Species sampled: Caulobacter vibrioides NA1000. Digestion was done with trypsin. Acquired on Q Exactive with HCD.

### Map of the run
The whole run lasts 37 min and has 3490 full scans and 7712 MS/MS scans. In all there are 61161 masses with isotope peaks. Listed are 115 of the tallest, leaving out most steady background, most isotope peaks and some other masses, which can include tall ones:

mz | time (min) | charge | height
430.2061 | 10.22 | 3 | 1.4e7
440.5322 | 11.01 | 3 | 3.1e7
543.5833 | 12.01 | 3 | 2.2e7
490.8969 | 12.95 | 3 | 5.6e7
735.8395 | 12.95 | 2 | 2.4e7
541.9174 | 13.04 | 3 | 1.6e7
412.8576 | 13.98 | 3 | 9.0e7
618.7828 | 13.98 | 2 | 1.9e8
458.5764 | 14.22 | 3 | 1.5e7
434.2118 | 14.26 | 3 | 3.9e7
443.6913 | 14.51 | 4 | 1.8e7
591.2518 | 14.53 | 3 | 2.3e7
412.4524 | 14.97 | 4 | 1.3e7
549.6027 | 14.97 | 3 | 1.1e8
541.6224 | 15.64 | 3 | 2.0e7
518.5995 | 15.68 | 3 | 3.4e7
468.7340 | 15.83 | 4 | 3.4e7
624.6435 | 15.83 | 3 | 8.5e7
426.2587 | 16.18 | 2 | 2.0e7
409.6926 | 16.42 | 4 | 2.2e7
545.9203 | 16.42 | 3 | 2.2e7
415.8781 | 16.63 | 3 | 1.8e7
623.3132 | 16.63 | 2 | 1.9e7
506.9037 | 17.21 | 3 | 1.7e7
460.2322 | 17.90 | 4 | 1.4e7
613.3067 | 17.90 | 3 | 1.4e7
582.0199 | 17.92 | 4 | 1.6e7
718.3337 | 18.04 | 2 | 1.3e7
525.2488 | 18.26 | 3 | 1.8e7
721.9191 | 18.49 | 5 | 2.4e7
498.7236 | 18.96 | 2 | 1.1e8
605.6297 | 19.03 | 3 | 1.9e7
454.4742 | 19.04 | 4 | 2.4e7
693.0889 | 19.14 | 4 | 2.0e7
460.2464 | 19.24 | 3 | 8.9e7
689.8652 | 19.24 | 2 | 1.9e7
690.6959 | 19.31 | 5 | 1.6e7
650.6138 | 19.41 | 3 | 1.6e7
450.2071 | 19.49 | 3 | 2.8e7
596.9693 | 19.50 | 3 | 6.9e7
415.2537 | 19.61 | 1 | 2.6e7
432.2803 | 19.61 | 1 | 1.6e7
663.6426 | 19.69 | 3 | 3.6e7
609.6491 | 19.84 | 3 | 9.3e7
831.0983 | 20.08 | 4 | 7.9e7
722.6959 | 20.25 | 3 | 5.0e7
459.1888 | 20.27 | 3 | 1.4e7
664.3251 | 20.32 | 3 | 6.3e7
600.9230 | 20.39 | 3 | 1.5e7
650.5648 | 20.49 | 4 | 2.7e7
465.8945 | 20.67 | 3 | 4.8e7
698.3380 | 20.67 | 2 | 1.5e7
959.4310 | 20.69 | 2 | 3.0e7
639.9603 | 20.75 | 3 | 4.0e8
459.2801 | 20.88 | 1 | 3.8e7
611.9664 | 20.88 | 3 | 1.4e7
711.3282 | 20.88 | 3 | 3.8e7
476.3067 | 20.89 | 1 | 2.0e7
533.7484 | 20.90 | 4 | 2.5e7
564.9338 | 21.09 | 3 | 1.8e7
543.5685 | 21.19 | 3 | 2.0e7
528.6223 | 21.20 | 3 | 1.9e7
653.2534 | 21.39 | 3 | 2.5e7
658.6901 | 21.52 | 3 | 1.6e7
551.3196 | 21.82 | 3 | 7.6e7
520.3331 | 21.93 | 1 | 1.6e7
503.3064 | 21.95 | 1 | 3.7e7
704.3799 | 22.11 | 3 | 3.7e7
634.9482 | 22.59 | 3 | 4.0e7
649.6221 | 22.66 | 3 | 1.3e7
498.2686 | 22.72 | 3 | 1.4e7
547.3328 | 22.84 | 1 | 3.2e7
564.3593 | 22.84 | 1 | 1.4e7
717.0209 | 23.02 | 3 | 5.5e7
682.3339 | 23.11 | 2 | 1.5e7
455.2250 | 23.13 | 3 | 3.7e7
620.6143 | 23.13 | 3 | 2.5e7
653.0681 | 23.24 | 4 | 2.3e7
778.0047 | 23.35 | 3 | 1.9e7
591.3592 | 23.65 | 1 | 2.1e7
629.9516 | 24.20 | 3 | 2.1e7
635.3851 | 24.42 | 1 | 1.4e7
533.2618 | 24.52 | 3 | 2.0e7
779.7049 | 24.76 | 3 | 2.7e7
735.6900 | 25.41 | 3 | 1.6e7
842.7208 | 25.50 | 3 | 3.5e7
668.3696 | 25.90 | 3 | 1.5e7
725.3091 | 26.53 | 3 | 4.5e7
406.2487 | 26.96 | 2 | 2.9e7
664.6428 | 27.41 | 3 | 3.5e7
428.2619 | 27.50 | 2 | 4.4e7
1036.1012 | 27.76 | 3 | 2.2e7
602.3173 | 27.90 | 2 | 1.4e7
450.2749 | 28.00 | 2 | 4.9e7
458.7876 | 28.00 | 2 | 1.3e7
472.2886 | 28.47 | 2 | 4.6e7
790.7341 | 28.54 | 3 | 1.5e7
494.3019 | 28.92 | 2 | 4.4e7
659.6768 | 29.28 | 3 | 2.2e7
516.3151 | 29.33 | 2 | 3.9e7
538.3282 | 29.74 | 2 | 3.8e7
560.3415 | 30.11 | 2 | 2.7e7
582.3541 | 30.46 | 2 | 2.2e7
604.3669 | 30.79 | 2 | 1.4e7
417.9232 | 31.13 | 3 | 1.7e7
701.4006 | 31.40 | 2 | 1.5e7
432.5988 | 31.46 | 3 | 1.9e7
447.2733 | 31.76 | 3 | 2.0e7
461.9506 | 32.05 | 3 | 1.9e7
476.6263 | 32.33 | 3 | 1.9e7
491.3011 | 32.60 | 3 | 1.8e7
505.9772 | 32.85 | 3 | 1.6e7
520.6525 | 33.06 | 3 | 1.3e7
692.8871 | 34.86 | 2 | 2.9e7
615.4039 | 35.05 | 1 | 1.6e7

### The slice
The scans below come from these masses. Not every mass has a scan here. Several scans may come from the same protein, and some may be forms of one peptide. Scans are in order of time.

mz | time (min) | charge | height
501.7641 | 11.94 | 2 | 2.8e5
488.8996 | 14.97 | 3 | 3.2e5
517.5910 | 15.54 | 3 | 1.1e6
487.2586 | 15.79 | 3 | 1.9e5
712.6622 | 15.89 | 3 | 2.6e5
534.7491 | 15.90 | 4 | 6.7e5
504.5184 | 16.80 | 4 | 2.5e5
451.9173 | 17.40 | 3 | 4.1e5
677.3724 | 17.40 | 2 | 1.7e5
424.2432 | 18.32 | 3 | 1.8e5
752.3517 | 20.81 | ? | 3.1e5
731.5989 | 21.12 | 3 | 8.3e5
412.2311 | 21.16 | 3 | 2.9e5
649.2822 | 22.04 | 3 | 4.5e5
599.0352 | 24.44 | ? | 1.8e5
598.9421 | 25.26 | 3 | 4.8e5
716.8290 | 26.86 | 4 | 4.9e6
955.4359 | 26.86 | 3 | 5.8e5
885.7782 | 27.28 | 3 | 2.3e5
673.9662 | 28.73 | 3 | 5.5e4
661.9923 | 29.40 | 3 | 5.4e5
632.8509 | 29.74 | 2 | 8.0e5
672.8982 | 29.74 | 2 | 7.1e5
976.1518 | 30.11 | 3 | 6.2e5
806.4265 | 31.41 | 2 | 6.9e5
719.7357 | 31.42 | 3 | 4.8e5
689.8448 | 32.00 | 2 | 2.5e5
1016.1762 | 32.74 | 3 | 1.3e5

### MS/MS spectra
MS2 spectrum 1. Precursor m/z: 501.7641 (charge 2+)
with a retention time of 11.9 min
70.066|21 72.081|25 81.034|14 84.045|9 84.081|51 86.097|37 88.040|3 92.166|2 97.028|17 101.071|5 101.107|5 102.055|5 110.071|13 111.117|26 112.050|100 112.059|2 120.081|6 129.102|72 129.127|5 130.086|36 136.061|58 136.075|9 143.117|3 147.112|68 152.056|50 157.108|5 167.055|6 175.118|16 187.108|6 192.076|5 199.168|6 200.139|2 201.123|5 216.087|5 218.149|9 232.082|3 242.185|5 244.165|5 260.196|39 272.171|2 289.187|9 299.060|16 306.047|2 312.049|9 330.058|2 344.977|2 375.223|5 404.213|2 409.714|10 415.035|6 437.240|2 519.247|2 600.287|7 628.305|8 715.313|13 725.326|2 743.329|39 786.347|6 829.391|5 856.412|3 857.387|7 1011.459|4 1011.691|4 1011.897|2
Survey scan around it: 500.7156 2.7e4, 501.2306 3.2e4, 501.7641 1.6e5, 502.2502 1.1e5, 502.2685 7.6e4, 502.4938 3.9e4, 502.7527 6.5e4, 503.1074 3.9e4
Assigned peaks: 147.112 (y1), 260.196 (y2), 375.223 (y3), 437.240 (y8^2), 628.305 (b6), 743.329 (b7), 856.412 (b8), 129.102 (y1-H2O), 130.086 (y1-NH3), 242.185 (y2-H2O), 725.326 (b7-H2O), 102.055 (a1), 72.081 (imm V), 84.045 (imm E-H2O), 84.081 (imm K-NH3), 86.097 (imm L/I), 88.040 (imm D), 101.107 (imm K)
Best hit: ERGAVDDLK (0.95)

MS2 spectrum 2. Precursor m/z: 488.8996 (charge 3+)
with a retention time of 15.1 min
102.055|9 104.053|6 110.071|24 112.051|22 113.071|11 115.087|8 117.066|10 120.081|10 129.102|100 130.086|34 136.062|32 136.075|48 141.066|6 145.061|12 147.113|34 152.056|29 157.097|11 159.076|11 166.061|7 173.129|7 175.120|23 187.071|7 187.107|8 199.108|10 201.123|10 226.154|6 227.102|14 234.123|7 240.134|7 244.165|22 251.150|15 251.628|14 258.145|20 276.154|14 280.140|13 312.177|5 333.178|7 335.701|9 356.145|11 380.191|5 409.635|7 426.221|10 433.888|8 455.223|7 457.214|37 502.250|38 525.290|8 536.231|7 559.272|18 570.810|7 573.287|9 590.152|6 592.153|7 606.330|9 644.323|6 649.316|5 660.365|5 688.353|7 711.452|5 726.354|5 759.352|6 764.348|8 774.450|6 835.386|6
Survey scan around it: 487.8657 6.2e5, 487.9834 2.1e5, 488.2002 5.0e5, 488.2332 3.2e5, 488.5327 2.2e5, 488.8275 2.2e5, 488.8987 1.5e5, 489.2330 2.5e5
Assigned peaks: 147.113 (y1), 276.154 (y2), 457.214 (b7^2), 129.102 (y1-H2O), 130.086 (y1-NH3), 258.145 (y2-H2O), 102.055 (imm E), 120.081 (imm F), 136.075 (imm Y)
Best hit: TIEAVY[+79.9663]RFEEK (0.30); or T[+79.9663]IEAVYRFEEK (0.10)
Positional isomers that this scan does not fully resolve.

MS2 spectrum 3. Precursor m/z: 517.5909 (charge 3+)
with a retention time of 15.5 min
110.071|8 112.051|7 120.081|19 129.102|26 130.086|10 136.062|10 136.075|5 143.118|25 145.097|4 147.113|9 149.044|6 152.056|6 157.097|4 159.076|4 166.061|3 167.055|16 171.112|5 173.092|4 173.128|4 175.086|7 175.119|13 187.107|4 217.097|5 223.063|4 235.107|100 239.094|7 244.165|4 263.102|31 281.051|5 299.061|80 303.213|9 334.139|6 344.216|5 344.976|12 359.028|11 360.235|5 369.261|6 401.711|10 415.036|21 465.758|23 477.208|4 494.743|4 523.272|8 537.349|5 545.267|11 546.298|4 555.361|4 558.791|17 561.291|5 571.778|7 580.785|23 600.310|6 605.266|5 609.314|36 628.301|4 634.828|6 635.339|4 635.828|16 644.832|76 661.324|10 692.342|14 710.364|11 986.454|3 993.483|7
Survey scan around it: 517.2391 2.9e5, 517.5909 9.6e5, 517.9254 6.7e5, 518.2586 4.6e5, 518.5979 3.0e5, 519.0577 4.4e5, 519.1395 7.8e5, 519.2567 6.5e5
Assigned peaks: 147.113 (y1), 303.213 (y2), 344.216 (y5^2), 465.758 (y8^2), 523.272 (y9^2), 558.791 (y10^2), 609.314 (y11^2), 644.832 (y12^2), 263.102 (b2), 334.139 (b3), 129.102 (y1-H2O), 130.086 (y1-NH3), 600.310 (y11-H2O^2), 635.828 (y12-H2O^2), 235.107 (a2), 145.097 (AT-CO internal), 173.092 (AT internal), 120.081 (imm F)
Best hit: DFATADGADRIDRK (0.99)

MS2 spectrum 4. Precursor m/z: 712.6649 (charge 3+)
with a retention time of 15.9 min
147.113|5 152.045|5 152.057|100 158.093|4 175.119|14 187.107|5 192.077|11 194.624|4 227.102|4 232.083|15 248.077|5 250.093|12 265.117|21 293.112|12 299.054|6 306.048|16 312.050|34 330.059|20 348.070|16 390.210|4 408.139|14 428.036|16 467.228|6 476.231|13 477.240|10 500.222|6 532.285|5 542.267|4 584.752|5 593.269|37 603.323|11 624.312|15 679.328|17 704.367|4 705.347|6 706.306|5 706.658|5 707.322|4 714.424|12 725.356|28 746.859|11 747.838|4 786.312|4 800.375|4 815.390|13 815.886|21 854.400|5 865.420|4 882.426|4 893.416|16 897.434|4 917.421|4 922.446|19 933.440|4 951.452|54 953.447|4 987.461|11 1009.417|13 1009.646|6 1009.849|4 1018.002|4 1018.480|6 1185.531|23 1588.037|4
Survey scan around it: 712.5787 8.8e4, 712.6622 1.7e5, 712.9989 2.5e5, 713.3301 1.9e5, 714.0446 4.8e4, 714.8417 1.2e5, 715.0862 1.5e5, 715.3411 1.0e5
Assigned peaks: 175.119 (y1), 390.210 (y3), 477.240 (y4), 624.312 (y5), 725.356 (y6), 854.400 (y7), 951.452 (y8), 476.231 (y8^2), 746.859 (y13^2), 815.390 (y14^2), 922.446 (y16^2), 293.112 (b2), 408.139 (b3), 800.375 (b6), 1185.531 (b10), 593.269 (b10^2), 706.306 (b12^2), 158.093 (y1-NH3), 933.440 (y8-H2O), 467.228 (y8-H2O^2), 584.752 (b10-NH3^2), 747.838 (b13-H2O^2), 265.117 (a2), 706.658 (p-H2O^3), 227.102 (PE internal), 815.886 (y14^2 isotope)
Best hit: YEDVHRVNGDPETFSSQR (0.99)

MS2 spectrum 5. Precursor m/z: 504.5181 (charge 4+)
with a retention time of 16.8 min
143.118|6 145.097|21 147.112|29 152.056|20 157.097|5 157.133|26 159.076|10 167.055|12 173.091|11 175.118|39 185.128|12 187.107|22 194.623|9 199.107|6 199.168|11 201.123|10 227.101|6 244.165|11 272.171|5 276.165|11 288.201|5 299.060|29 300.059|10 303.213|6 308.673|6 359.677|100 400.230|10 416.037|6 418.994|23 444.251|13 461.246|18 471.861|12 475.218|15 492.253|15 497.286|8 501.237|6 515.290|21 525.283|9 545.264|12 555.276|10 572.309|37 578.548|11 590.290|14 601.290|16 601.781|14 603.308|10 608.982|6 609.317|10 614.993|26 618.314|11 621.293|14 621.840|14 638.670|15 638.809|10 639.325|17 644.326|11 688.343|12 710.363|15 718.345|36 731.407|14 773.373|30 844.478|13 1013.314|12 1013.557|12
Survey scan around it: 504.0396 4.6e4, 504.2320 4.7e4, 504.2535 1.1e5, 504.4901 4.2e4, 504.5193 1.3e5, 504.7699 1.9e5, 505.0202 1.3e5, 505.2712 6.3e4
Assigned peaks: 147.112 (y1), 618.314 (y5), 731.407 (y6), 844.478 (y7), 515.290 (y9^2), 572.309 (y10^2), 621.840 (y11^2), 614.993 (y16^3), 638.670 (y17^3), 173.091 (b2), 545.264 (b5), 644.326 (b6), 773.373 (b7), 601.290 (y5-NH3), 145.097 (a2)
Best hit: TATRDVEVNGQLIREGEK (0.99)

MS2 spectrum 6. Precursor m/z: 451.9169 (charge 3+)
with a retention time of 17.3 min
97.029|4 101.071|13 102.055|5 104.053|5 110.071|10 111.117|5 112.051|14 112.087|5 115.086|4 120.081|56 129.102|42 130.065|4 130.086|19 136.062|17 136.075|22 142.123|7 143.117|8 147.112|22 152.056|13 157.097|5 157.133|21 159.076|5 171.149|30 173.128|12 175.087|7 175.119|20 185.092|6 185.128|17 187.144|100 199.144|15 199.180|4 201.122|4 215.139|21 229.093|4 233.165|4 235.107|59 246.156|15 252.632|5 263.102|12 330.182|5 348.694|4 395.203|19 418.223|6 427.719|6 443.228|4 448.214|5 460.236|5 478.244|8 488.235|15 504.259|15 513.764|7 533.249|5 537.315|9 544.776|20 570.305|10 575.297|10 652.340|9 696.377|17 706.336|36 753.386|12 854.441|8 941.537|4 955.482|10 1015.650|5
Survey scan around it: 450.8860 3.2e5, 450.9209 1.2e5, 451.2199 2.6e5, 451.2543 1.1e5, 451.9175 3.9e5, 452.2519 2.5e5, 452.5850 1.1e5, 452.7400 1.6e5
Assigned peaks: 147.112 (y1), 537.315 (y4), 652.340 (y5), 753.386 (y6), 854.441 (y7), 427.719 (y7^2), 955.482 (y8), 478.244 (y8^2), 513.764 (y9^2), 570.305 (y10^2), 215.139 (b2), 129.102 (y1-H2O), 130.086 (y1-NH3), 187.144 (a2), 112.087 (imm R-NH3), 136.075 (imm Y)
Best hit: TILATTTDAYRK (0.99)

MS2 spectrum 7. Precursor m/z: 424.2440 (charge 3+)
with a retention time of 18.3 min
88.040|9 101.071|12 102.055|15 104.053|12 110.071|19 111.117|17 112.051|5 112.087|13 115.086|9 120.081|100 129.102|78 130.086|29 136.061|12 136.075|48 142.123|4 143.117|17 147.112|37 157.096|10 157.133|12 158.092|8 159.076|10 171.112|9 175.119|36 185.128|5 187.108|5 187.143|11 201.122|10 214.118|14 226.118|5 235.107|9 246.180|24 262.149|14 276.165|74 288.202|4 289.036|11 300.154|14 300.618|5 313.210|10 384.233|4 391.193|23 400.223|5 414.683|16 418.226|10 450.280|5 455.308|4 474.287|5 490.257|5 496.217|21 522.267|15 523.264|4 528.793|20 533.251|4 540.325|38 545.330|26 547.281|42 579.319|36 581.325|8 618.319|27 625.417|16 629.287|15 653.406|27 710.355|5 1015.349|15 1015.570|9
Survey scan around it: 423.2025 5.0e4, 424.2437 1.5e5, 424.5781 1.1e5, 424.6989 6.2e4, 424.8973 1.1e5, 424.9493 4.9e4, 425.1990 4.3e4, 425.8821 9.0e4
Assigned peaks: 175.119 (y1), 276.165 (y2), 391.193 (y3), 490.257 (y4), 547.281 (y5), 618.319 (y6), 384.233 (b4), 540.325 (b6), 653.406 (b7), 158.092 (y1-NH3), 262.149 (b6-NH3^2), 88.040 (imm D), 112.087 (imm R-NH3)
Best hit: ARGVVGLAGVDTR (0.99)

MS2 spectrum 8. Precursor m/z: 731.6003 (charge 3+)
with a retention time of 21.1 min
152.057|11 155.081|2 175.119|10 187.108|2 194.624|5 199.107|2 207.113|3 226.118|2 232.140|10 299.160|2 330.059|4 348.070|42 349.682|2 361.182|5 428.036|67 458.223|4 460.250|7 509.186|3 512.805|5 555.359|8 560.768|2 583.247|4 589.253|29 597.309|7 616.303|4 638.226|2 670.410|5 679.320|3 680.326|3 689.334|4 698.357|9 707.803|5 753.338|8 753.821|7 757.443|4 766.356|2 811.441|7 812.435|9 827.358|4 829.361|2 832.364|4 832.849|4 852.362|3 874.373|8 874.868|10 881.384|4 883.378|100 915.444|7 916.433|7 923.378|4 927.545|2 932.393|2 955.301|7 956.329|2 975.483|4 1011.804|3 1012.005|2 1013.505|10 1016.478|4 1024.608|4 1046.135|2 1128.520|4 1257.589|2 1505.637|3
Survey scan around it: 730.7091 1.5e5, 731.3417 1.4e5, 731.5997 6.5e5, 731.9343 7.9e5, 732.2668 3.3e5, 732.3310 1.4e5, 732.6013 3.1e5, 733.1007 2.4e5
Assigned peaks: none made
Best hit: unassigned

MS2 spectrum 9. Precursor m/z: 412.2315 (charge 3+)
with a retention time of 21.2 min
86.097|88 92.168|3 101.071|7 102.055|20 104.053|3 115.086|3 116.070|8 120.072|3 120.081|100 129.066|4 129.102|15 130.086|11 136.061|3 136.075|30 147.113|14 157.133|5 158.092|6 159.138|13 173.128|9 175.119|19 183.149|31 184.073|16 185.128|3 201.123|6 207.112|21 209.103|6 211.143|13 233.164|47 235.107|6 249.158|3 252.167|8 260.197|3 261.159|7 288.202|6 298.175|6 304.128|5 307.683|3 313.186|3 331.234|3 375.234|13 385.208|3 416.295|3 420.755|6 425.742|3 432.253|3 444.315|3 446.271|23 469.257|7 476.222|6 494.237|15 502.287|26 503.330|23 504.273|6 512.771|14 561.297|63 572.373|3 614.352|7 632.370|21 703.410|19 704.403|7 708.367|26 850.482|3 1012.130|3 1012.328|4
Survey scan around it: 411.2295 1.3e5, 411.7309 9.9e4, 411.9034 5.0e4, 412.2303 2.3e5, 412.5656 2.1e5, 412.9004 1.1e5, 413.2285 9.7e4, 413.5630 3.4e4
Assigned peaks: 147.113 (y1), 416.295 (y3), 503.330 (y4), 252.167 (y4^2), 632.370 (y5), 703.410 (y6), 850.482 (y7), 425.742 (y7^2), 469.257 (y8^2), 512.771 (y9^2), 211.143 (b2), 298.175 (b3), 385.208 (b4), 129.102 (y1-H2O), 130.086 (y1-NH3), 614.352 (y5-H2O), 307.683 (y5-H2O^2), 183.149 (a2), 173.128 (LS-CO internal), 201.123 (LS internal), 207.112 (SF-CO internal), 235.107 (SF internal), 86.097 (imm L/I), 102.055 (imm E), 120.081 (imm F)
Best hit: PLSSFAESLRK (0.98)

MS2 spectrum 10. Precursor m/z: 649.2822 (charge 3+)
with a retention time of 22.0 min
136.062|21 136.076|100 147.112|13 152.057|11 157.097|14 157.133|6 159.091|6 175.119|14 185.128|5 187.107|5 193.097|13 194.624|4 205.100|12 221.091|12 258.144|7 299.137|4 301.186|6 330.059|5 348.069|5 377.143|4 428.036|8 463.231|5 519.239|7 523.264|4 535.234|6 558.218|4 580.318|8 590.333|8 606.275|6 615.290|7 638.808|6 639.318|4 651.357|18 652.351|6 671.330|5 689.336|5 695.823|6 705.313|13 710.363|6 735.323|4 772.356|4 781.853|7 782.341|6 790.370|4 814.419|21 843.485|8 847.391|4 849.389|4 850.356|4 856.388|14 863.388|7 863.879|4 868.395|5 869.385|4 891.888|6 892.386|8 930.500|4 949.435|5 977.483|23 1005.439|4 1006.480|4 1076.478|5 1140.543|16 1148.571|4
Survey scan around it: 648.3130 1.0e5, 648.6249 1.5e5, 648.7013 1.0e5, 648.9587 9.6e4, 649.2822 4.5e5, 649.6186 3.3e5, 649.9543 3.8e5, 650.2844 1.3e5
Assigned peaks: 147.112 (y1), 580.318 (y4), 651.357 (y5), 814.419 (y6), 977.483 (y7), 1140.543 (y8), 695.823 (y10^2), 781.853 (y12^2), 863.388 (y13^2), 891.888 (y14^2), 221.091 (b2), 193.097 (a2), 136.076 (imm Y), 892.386 (y14^2 isotope)
Best hit: YGYGDSYYYYANYRK (0.99)

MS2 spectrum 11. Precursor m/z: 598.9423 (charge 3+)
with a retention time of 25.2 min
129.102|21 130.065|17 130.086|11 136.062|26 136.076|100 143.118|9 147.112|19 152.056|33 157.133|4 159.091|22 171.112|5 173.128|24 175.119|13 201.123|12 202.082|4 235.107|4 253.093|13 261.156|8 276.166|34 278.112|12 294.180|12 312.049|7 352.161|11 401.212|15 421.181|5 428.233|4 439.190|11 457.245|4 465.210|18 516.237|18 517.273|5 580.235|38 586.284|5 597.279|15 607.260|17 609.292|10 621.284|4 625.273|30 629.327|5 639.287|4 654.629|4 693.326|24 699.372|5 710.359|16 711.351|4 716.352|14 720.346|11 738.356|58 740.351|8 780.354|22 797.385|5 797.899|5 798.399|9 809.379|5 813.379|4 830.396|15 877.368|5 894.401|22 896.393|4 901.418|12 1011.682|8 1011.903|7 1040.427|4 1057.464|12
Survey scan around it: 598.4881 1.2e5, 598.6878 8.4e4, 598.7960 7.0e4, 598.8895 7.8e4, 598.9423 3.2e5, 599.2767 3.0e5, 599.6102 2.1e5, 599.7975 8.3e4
Assigned peaks: 147.112 (y1), 261.156 (y3), 465.210 (y5), 580.235 (y6), 693.326 (y7), 780.354 (y8), 894.401 (y9), 1057.464 (y10), 253.093 (b2), 352.161 (b3), 439.190 (b4), 625.273 (b5), 738.356 (b6), 901.418 (b7), 129.102 (y1-H2O), 130.086 (y1-NH3), 401.212 (y5-CH4SO), 516.237 (y6-CH4SO), 629.327 (y7-CH4SO), 716.352 (y8-CH4SO), 830.396 (y9-CH4SO), 877.368 (y9-NH3), 1040.427 (y10-NH3), 421.181 (b4-H2O), 607.260 (b5-H2O), 720.346 (b6-H2O), 597.279 (a5), 710.359 (a6), 173.128 (SL-CO internal), 201.123 (SL internal), 202.082 (NS internal), 278.112 (YN internal), 136.076 (imm Y), 159.091 (imm W)
Best hit: HDVSWLYNSLDGM[+15.9949]GGK (0.99)

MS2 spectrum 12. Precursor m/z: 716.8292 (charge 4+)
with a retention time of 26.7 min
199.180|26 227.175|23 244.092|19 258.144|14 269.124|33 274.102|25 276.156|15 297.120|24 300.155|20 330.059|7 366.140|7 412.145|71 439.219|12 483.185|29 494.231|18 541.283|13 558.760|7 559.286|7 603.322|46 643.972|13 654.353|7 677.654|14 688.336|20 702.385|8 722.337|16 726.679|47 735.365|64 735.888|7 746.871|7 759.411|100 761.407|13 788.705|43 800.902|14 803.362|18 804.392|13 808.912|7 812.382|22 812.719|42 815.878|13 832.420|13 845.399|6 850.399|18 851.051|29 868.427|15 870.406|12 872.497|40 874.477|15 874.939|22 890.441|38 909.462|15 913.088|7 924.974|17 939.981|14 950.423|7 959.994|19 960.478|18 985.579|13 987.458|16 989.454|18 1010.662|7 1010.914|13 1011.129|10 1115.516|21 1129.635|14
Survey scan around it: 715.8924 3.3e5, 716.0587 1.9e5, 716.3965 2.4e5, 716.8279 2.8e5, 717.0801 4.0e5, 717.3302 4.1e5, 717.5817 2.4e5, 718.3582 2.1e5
Assigned peaks: 276.156 (y2), 439.219 (y3), 735.365 (y6), 850.399 (y7), 987.458 (y8), 494.231 (y8^2), 1115.516 (y10), 688.336 (y12^2), 643.972 (y17^3), 677.654 (y18^3), 726.679 (y19^3), 788.705 (y20^3), 812.382 (y21^3), 244.092 (b3), 258.144 (y2-H2O), 297.120 (b4-H2O), 412.145 (b5-H2O), 483.185 (b6-H2O), 812.719 (y21^3 isotope)
Best hit: EGGADAWFTRPDADFLGAHDPAQYEK (0.99)

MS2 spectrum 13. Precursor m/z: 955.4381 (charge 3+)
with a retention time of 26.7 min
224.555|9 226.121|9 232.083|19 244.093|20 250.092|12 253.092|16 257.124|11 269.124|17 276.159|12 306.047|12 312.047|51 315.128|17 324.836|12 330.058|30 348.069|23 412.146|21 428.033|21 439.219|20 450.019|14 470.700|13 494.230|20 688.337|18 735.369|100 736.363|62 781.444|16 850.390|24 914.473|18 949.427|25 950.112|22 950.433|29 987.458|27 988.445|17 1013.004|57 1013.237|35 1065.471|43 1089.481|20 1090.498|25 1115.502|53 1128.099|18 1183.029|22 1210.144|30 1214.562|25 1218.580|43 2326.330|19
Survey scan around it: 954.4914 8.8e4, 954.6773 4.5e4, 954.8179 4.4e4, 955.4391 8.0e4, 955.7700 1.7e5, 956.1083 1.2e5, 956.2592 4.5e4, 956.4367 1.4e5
Same neutral mass as scan 12, at another charge and at about the same time. Shared peaks include scan 12's y2, y3, y6, y7, y8, y8^2, y10 and y12^2.
Assigned peaks: 276.159 (y2), 439.219 (y3), 735.369 (y6), 850.390 (y7), 987.458 (y8), 494.230 (y8^2), 1115.502 (y10), 688.337 (y12^2), 244.093 (b3), 315.128 (b4), 1065.471 (b20^2), 412.146 (b5-H2O), 949.427 (p-H2O^3)
Best hit: EGGADAWFTRPDADFLGAHDPAQYEK (0.90)

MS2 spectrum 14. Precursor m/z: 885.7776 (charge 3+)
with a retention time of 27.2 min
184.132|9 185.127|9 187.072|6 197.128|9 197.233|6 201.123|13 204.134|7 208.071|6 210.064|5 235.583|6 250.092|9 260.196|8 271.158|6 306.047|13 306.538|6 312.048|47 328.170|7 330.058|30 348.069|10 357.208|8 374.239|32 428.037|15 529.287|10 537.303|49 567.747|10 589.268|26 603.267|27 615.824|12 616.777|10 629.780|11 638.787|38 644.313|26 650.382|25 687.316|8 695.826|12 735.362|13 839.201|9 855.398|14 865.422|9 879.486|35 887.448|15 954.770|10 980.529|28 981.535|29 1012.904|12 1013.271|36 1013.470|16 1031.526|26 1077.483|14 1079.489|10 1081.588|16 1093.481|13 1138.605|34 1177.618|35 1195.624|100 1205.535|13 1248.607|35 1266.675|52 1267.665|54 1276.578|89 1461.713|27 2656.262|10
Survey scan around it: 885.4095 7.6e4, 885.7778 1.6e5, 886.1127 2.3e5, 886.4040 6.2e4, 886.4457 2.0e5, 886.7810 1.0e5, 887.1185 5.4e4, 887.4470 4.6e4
Assigned peaks: 260.196 (y2), 374.239 (y3), 537.303 (y4), 650.382 (y5), 879.486 (y7), 980.529 (y8), 1081.588 (y9), 1138.605 (y10), 1195.624 (y11), 1266.675 (y12), 529.287 (b4), 644.313 (b5), 1077.483 (b9), 567.747 (b10^2), 1205.535 (b11), 603.267 (b11^2), 1276.578 (b12), 638.787 (b12^2), 357.208 (y3-NH3), 1177.618 (y11-H2O), 629.780 (b12-H2O^2), 185.127 (AL internal), 981.535 (y8 isotope)
Best hit: SRVWDFNGDGAALAGGTTTQLYNLK (0.99)

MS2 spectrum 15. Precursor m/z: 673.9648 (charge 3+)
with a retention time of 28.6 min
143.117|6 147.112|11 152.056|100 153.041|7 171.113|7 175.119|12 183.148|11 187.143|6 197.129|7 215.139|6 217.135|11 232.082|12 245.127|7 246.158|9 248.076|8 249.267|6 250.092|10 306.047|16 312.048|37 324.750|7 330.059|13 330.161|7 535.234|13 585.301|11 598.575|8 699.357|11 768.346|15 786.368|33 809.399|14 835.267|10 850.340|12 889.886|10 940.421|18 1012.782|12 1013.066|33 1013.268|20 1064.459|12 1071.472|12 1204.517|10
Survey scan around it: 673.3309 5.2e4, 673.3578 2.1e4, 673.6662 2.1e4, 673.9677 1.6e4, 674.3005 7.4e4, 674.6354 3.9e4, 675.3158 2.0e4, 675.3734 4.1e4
Assigned peaks: none made
Best hit: unassigned

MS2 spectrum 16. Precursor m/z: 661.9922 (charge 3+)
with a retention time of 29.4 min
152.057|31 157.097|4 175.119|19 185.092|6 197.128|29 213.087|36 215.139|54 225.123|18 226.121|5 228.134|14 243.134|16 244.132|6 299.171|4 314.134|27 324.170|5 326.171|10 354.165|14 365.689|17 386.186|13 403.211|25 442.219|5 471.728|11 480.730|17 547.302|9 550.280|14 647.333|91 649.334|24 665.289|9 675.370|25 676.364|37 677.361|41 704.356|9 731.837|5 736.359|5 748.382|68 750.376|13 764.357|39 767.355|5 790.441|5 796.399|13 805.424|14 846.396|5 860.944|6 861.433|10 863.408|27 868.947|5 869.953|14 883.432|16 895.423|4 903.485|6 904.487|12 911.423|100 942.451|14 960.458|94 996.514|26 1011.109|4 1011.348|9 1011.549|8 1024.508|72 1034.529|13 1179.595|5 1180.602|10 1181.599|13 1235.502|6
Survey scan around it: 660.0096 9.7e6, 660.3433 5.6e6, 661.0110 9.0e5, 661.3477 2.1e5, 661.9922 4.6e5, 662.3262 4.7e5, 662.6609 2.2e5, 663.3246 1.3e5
Assigned peaks: 175.119 (y1), 403.211 (y3), 550.280 (y4), 647.333 (y5), 324.170 (y5^2), 748.382 (y6), 863.408 (y7), 960.458 (y8), 480.730 (y8^2), 665.289 (b5), 764.357 (b6), 911.423 (b7), 1024.508 (b8), 386.186 (y3-NH3), 365.689 (y6-H2O^2), 942.451 (y8-H2O), 471.728 (y8-H2O^2), 736.359 (a6), 883.432 (a7), 996.514 (a8), 185.092 (PD-CO internal), 213.087 (PD internal), 314.134 (PDT internal), 326.171 (LPD internal)
Best hit: DYRETVFLPDTPFPMR (0.99)

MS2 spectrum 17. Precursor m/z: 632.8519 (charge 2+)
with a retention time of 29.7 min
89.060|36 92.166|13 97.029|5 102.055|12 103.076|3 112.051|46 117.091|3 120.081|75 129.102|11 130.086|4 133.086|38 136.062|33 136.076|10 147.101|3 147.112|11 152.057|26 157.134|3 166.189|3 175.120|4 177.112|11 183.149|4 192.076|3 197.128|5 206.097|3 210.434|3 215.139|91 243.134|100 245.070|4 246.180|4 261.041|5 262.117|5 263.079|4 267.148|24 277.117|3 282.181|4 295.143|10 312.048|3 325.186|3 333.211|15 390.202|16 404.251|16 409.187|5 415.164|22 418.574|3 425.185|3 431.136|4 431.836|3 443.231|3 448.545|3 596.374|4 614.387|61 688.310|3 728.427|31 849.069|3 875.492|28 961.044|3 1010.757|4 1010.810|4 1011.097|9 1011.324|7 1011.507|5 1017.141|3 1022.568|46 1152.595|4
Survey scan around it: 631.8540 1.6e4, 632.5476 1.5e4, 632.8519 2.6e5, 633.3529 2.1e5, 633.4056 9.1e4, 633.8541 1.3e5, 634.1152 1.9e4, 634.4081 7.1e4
Assigned peaks: 147.112 (y1), 246.180 (y2), 333.211 (y3), 404.251 (y4), 614.387 (y6), 728.427 (y7), 875.492 (y8), 1022.568 (y9), 243.134 (b2), 390.202 (b3), 129.102 (y1-H2O), 130.086 (y1-NH3), 596.374 (y6-H2O), 215.139 (a2), 262.117 (FN internal), 267.148 (FF-CO internal), 277.117 (EF internal), 282.181 (PIA internal), 295.143 (FF internal), 325.186 (NPI internal), 409.187 (FFN internal), 102.055 (imm E), 120.081 (imm F)
Best hit: LEFFNPIASVK (0.99)

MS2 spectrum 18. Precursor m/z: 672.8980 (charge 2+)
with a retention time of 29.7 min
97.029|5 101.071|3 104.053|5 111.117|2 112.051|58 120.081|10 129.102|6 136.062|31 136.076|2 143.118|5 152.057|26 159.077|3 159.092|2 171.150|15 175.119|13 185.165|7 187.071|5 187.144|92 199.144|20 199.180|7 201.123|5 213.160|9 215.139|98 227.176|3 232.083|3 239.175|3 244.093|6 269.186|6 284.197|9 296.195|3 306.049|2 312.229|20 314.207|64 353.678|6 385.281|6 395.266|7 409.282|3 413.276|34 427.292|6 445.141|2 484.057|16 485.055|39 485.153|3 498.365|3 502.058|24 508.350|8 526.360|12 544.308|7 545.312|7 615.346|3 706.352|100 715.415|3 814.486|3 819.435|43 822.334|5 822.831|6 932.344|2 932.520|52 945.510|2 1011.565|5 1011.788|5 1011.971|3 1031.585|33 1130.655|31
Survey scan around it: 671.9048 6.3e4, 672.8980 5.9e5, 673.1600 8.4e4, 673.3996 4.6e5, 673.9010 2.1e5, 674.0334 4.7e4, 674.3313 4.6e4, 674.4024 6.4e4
Assigned peaks: 175.119 (y1), 706.352 (y6), 353.678 (y6^2), 819.435 (y7), 932.520 (y8), 1031.585 (y9), 1130.655 (y10), 215.139 (b2), 314.207 (b3), 413.276 (b4), 526.360 (b5), 296.195 (b3-H2O), 395.266 (b4-H2O), 508.350 (b5-H2O), 187.144 (a2), 385.281 (a4), 498.365 (a5), 171.150 (VV-CO internal), 185.165 (IV-CO internal), 199.144 (VV internal), 199.180 (II-CO internal), 213.160 (IV internal), 227.176 (II internal), 312.229 (IVV internal), 120.081 (imm F)
Best hit: TIVVIIPSFAER (0.99)

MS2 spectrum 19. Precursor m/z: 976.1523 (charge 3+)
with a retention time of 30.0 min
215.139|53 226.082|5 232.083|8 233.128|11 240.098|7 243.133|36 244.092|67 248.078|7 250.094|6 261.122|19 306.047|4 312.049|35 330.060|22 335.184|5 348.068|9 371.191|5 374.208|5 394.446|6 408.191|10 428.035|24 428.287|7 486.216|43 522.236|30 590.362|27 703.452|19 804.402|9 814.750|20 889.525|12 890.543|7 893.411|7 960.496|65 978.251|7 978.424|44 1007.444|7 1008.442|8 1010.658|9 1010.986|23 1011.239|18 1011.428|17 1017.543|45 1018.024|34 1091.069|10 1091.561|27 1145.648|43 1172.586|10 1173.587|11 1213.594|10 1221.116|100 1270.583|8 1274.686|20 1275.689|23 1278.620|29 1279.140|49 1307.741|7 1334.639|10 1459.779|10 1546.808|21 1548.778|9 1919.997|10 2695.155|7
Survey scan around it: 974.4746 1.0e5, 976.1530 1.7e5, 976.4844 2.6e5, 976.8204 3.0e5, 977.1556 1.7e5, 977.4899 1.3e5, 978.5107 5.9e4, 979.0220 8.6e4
Assigned peaks: 590.362 (y5), 703.452 (y6), 889.525 (y7), 1145.648 (y11), 1274.686 (y12), 1459.779 (y14), 1546.808 (y15), 1919.997 (y18), 960.496 (y18^2), 1017.543 (y19^2), 1091.069 (y20^2), 1172.586 (y21^2), 1221.116 (y22^2), 1278.620 (y23^2), 243.133 (b2), 371.191 (b3), 486.216 (b4), 893.411 (b7), 1007.444 (b8), 215.139 (a2), 233.128 (PY-CO internal), 244.092 (QD internal), 261.122 (PY internal), 374.208 (PYL internal), 408.191 (PYF internal), 522.236 (PYFN internal), 1008.442 (b8 isotope), 1275.689 (y12 isotope)
Best hit: LEQDPYFNPYLSNAEGAGAWLSTVRK (0.99)

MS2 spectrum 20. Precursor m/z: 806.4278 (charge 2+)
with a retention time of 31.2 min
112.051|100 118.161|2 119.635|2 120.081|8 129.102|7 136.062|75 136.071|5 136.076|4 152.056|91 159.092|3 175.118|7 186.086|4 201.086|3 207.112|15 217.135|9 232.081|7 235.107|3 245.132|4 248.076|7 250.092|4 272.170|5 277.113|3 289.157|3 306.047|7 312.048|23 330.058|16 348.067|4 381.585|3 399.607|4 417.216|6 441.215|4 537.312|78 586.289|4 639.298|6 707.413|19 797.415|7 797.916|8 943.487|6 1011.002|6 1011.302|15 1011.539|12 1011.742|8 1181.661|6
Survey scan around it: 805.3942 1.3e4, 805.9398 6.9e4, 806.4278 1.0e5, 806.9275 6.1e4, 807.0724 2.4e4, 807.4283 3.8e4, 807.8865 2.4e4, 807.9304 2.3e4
Assigned peaks: none made
Best hit: unassigned

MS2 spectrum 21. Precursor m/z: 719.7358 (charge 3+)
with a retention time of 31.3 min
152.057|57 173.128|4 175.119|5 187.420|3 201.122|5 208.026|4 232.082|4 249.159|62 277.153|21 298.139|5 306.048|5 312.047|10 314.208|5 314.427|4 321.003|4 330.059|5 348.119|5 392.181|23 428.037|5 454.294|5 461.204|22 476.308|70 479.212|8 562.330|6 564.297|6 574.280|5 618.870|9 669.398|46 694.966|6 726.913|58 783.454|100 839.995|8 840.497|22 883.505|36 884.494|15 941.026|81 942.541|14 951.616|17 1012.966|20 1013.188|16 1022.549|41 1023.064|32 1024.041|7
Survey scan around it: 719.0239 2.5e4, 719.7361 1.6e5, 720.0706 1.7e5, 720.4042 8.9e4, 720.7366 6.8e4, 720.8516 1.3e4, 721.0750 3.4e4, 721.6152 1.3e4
Assigned peaks: 175.119 (y1), 951.616 (y8), 476.308 (y8^2), 562.330 (y10^2), 618.870 (y11^2), 669.398 (y12^2), 726.913 (y13^2), 783.454 (y14^2), 839.995 (y15^2), 883.505 (y16^2), 941.026 (y17^2), 1022.549 (y18^2), 277.153 (b2), 392.181 (b3), 479.212 (b4), 461.204 (b4-H2O), 574.280 (b5-H2O), 249.159 (a2), 173.128 (SI-CO internal), 201.122 (SI internal), 314.208 (SII internal)
Best hit: IYDSIIDTIGDTPLVRLPR (0.99)

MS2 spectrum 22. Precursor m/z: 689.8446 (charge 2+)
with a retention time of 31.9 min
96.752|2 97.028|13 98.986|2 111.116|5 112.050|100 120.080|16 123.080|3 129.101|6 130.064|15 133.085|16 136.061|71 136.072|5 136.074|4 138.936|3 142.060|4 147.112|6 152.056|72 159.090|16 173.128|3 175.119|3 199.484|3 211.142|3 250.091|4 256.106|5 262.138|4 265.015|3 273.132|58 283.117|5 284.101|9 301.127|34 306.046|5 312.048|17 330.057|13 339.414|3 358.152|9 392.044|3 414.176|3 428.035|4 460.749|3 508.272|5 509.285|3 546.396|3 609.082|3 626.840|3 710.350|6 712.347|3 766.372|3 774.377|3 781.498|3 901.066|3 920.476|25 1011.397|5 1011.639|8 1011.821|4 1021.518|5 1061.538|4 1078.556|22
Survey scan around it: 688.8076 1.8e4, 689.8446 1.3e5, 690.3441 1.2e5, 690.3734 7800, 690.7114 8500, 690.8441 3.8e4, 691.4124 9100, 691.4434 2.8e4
Assigned peaks: 147.112 (y1), 262.138 (y2), 508.272 (y4), 710.350 (y6), 920.476 (y8), 460.749 (y8^2), 1021.518 (y9), 1078.556 (y10), 301.127 (b2), 358.152 (b3), 129.101 (y1-H2O), 1061.538 (y10-NH3), 283.117 (b2-H2O), 284.101 (b2-NH3), 273.132 (a2), 120.080 (imm F), 159.090 (imm W)
Best hit: NWGTPLAMFVDK (0.99)

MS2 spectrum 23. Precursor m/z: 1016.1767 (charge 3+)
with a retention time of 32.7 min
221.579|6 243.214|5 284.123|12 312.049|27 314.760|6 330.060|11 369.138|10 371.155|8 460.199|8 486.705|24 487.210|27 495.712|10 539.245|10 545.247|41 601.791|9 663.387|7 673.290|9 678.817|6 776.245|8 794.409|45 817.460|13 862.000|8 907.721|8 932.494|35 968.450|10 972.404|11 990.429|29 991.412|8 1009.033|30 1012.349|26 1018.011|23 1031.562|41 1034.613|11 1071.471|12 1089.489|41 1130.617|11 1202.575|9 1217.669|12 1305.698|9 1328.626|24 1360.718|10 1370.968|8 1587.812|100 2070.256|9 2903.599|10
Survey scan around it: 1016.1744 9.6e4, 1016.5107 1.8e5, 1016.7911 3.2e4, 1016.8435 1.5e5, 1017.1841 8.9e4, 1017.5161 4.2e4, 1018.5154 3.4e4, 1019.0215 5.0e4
Assigned peaks: 817.460 (y7), 932.494 (y8), 1031.562 (y9), 1217.669 (y11), 1587.812 (y15), 794.409 (y15^2), 990.429 (b9), 1089.489 (b10), 1202.575 (b11), 369.138 (b3-NH3), 972.404 (b9-H2O), 1071.471 (b10-H2O), 1328.626 (b13-H2O), 284.123 (PAD internal), 371.155 (PADS internal)
Best hit: QEQVTDMSAVLSGLPADSSVVDTEVEVLK (0.90)

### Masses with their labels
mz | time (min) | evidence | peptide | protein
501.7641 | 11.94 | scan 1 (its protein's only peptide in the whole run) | ERGAVDDLK | Uncharacterized protein (A0A0H3C4R2) (rests on one peptide)
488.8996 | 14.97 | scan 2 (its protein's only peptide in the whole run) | TIEAVY[+79.9663]RFEEK (only a guess) | Uncharacterized protein (A0A0H3C9B0), if the peptide is right (rests on one peptide)
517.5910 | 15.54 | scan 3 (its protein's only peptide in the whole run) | DFATADGADRIDRK | ruvB (rests on one peptide)
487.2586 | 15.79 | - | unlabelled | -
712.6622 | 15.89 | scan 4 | YEDVHRVNGDPETFSSQR | Cytochrome P450 CypX (A0A0H3C733)
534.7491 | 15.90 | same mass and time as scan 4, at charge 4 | YEDVHRVNGDPETFSSQR | Cytochrome P450 CypX (A0A0H3C733)
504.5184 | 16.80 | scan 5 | TATRDVEVNGQLIREGEK | Cytochrome P450 CypX (A0A0H3C733)
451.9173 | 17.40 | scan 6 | TILATTTDAYRK | ileS
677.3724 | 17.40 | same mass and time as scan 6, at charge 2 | TILATTTDAYRK | ileS
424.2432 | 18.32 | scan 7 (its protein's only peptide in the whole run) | ARGVVGLAGVDTR | carA (rests on one peptide)
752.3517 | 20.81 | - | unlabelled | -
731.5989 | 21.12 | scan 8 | unlabelled | -
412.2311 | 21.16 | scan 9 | PLSSFAESLRK | non-specific protein-tyrosine kinase (A0A0H3C4L4)
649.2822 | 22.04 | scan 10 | YGYGDSYYYYANYRK | non-specific protein-tyrosine kinase (A0A0H3C4L4)
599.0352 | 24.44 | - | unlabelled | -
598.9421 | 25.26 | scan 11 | HDVSWLYNSLDGM[+15.9949]GGK | 2-oxoglutarate-dependent ethylene/succinate-forming enzyme (A0A0H3C4P2)
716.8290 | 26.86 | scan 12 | EGGADAWFTRPDADFLGAHDPAQYEK | ileS
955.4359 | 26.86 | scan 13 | EGGADAWFTRPDADFLGAHDPAQYEK | ileS
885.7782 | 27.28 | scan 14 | SRVWDFNGDGAALAGGTTTQLYNLK | dTDP-glucose 4,6-dehydratase (A0A0H3C7C2)
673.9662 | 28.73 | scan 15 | unlabelled | -
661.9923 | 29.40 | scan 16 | DYRETVFLPDTPFPMR | ileS
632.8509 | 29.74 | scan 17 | LEFFNPIASVK | cysteine synthase (A0A0H3CE62)
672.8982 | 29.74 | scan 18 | TIVVIIPSFAER | cysteine synthase (A0A0H3CE62)
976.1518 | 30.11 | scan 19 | LEQDPYFNPYLSNAEGAGAWLSTVRK | non-specific protein-tyrosine kinase (A0A0H3C4L4)
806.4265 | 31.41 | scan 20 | unlabelled | -
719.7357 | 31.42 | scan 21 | IYDSIIDTIGDTPLVRLPR | cysteine synthase (A0A0H3CE62)
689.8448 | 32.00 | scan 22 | NWGTPLAMFVDK | ileS
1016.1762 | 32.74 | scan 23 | QEQVTDMSAVLSGLPADSSVVDTEVEVLK | non-specific protein-tyrosine kinase (A0A0H3C4L4)

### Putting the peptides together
- Scans 4 and 5: 2 peptides of Cytochrome P450 CypX (CCNA_00995, A0A0H3C733). These scans cover residues 71-88 and 337-354 of its 444 residues.
- Scans 6, 12, 13, 16 and 22: 4 peptides of Isoleucine--tRNA ligase (ileS, Q9AAA5). These scans cover residues 10-25, 510-521, 542-567 and 683-694 of its 969 residues.
- Scans 9, 10, 19 and 23: 4 peptides of non-specific protein-tyrosine kinase (CCNA_00163, A0A0H3C4L4). These scans cover residues 71-99, 113-138, 518-528 and 721-735 of its 739 residues.
- Scans 17, 18 and 21: 3 peptides of cysteine synthase (CCNA_03740, A0A0H3CE62). These scans cover residues 21-39, 54-64 and 307-318 of its 328 residues.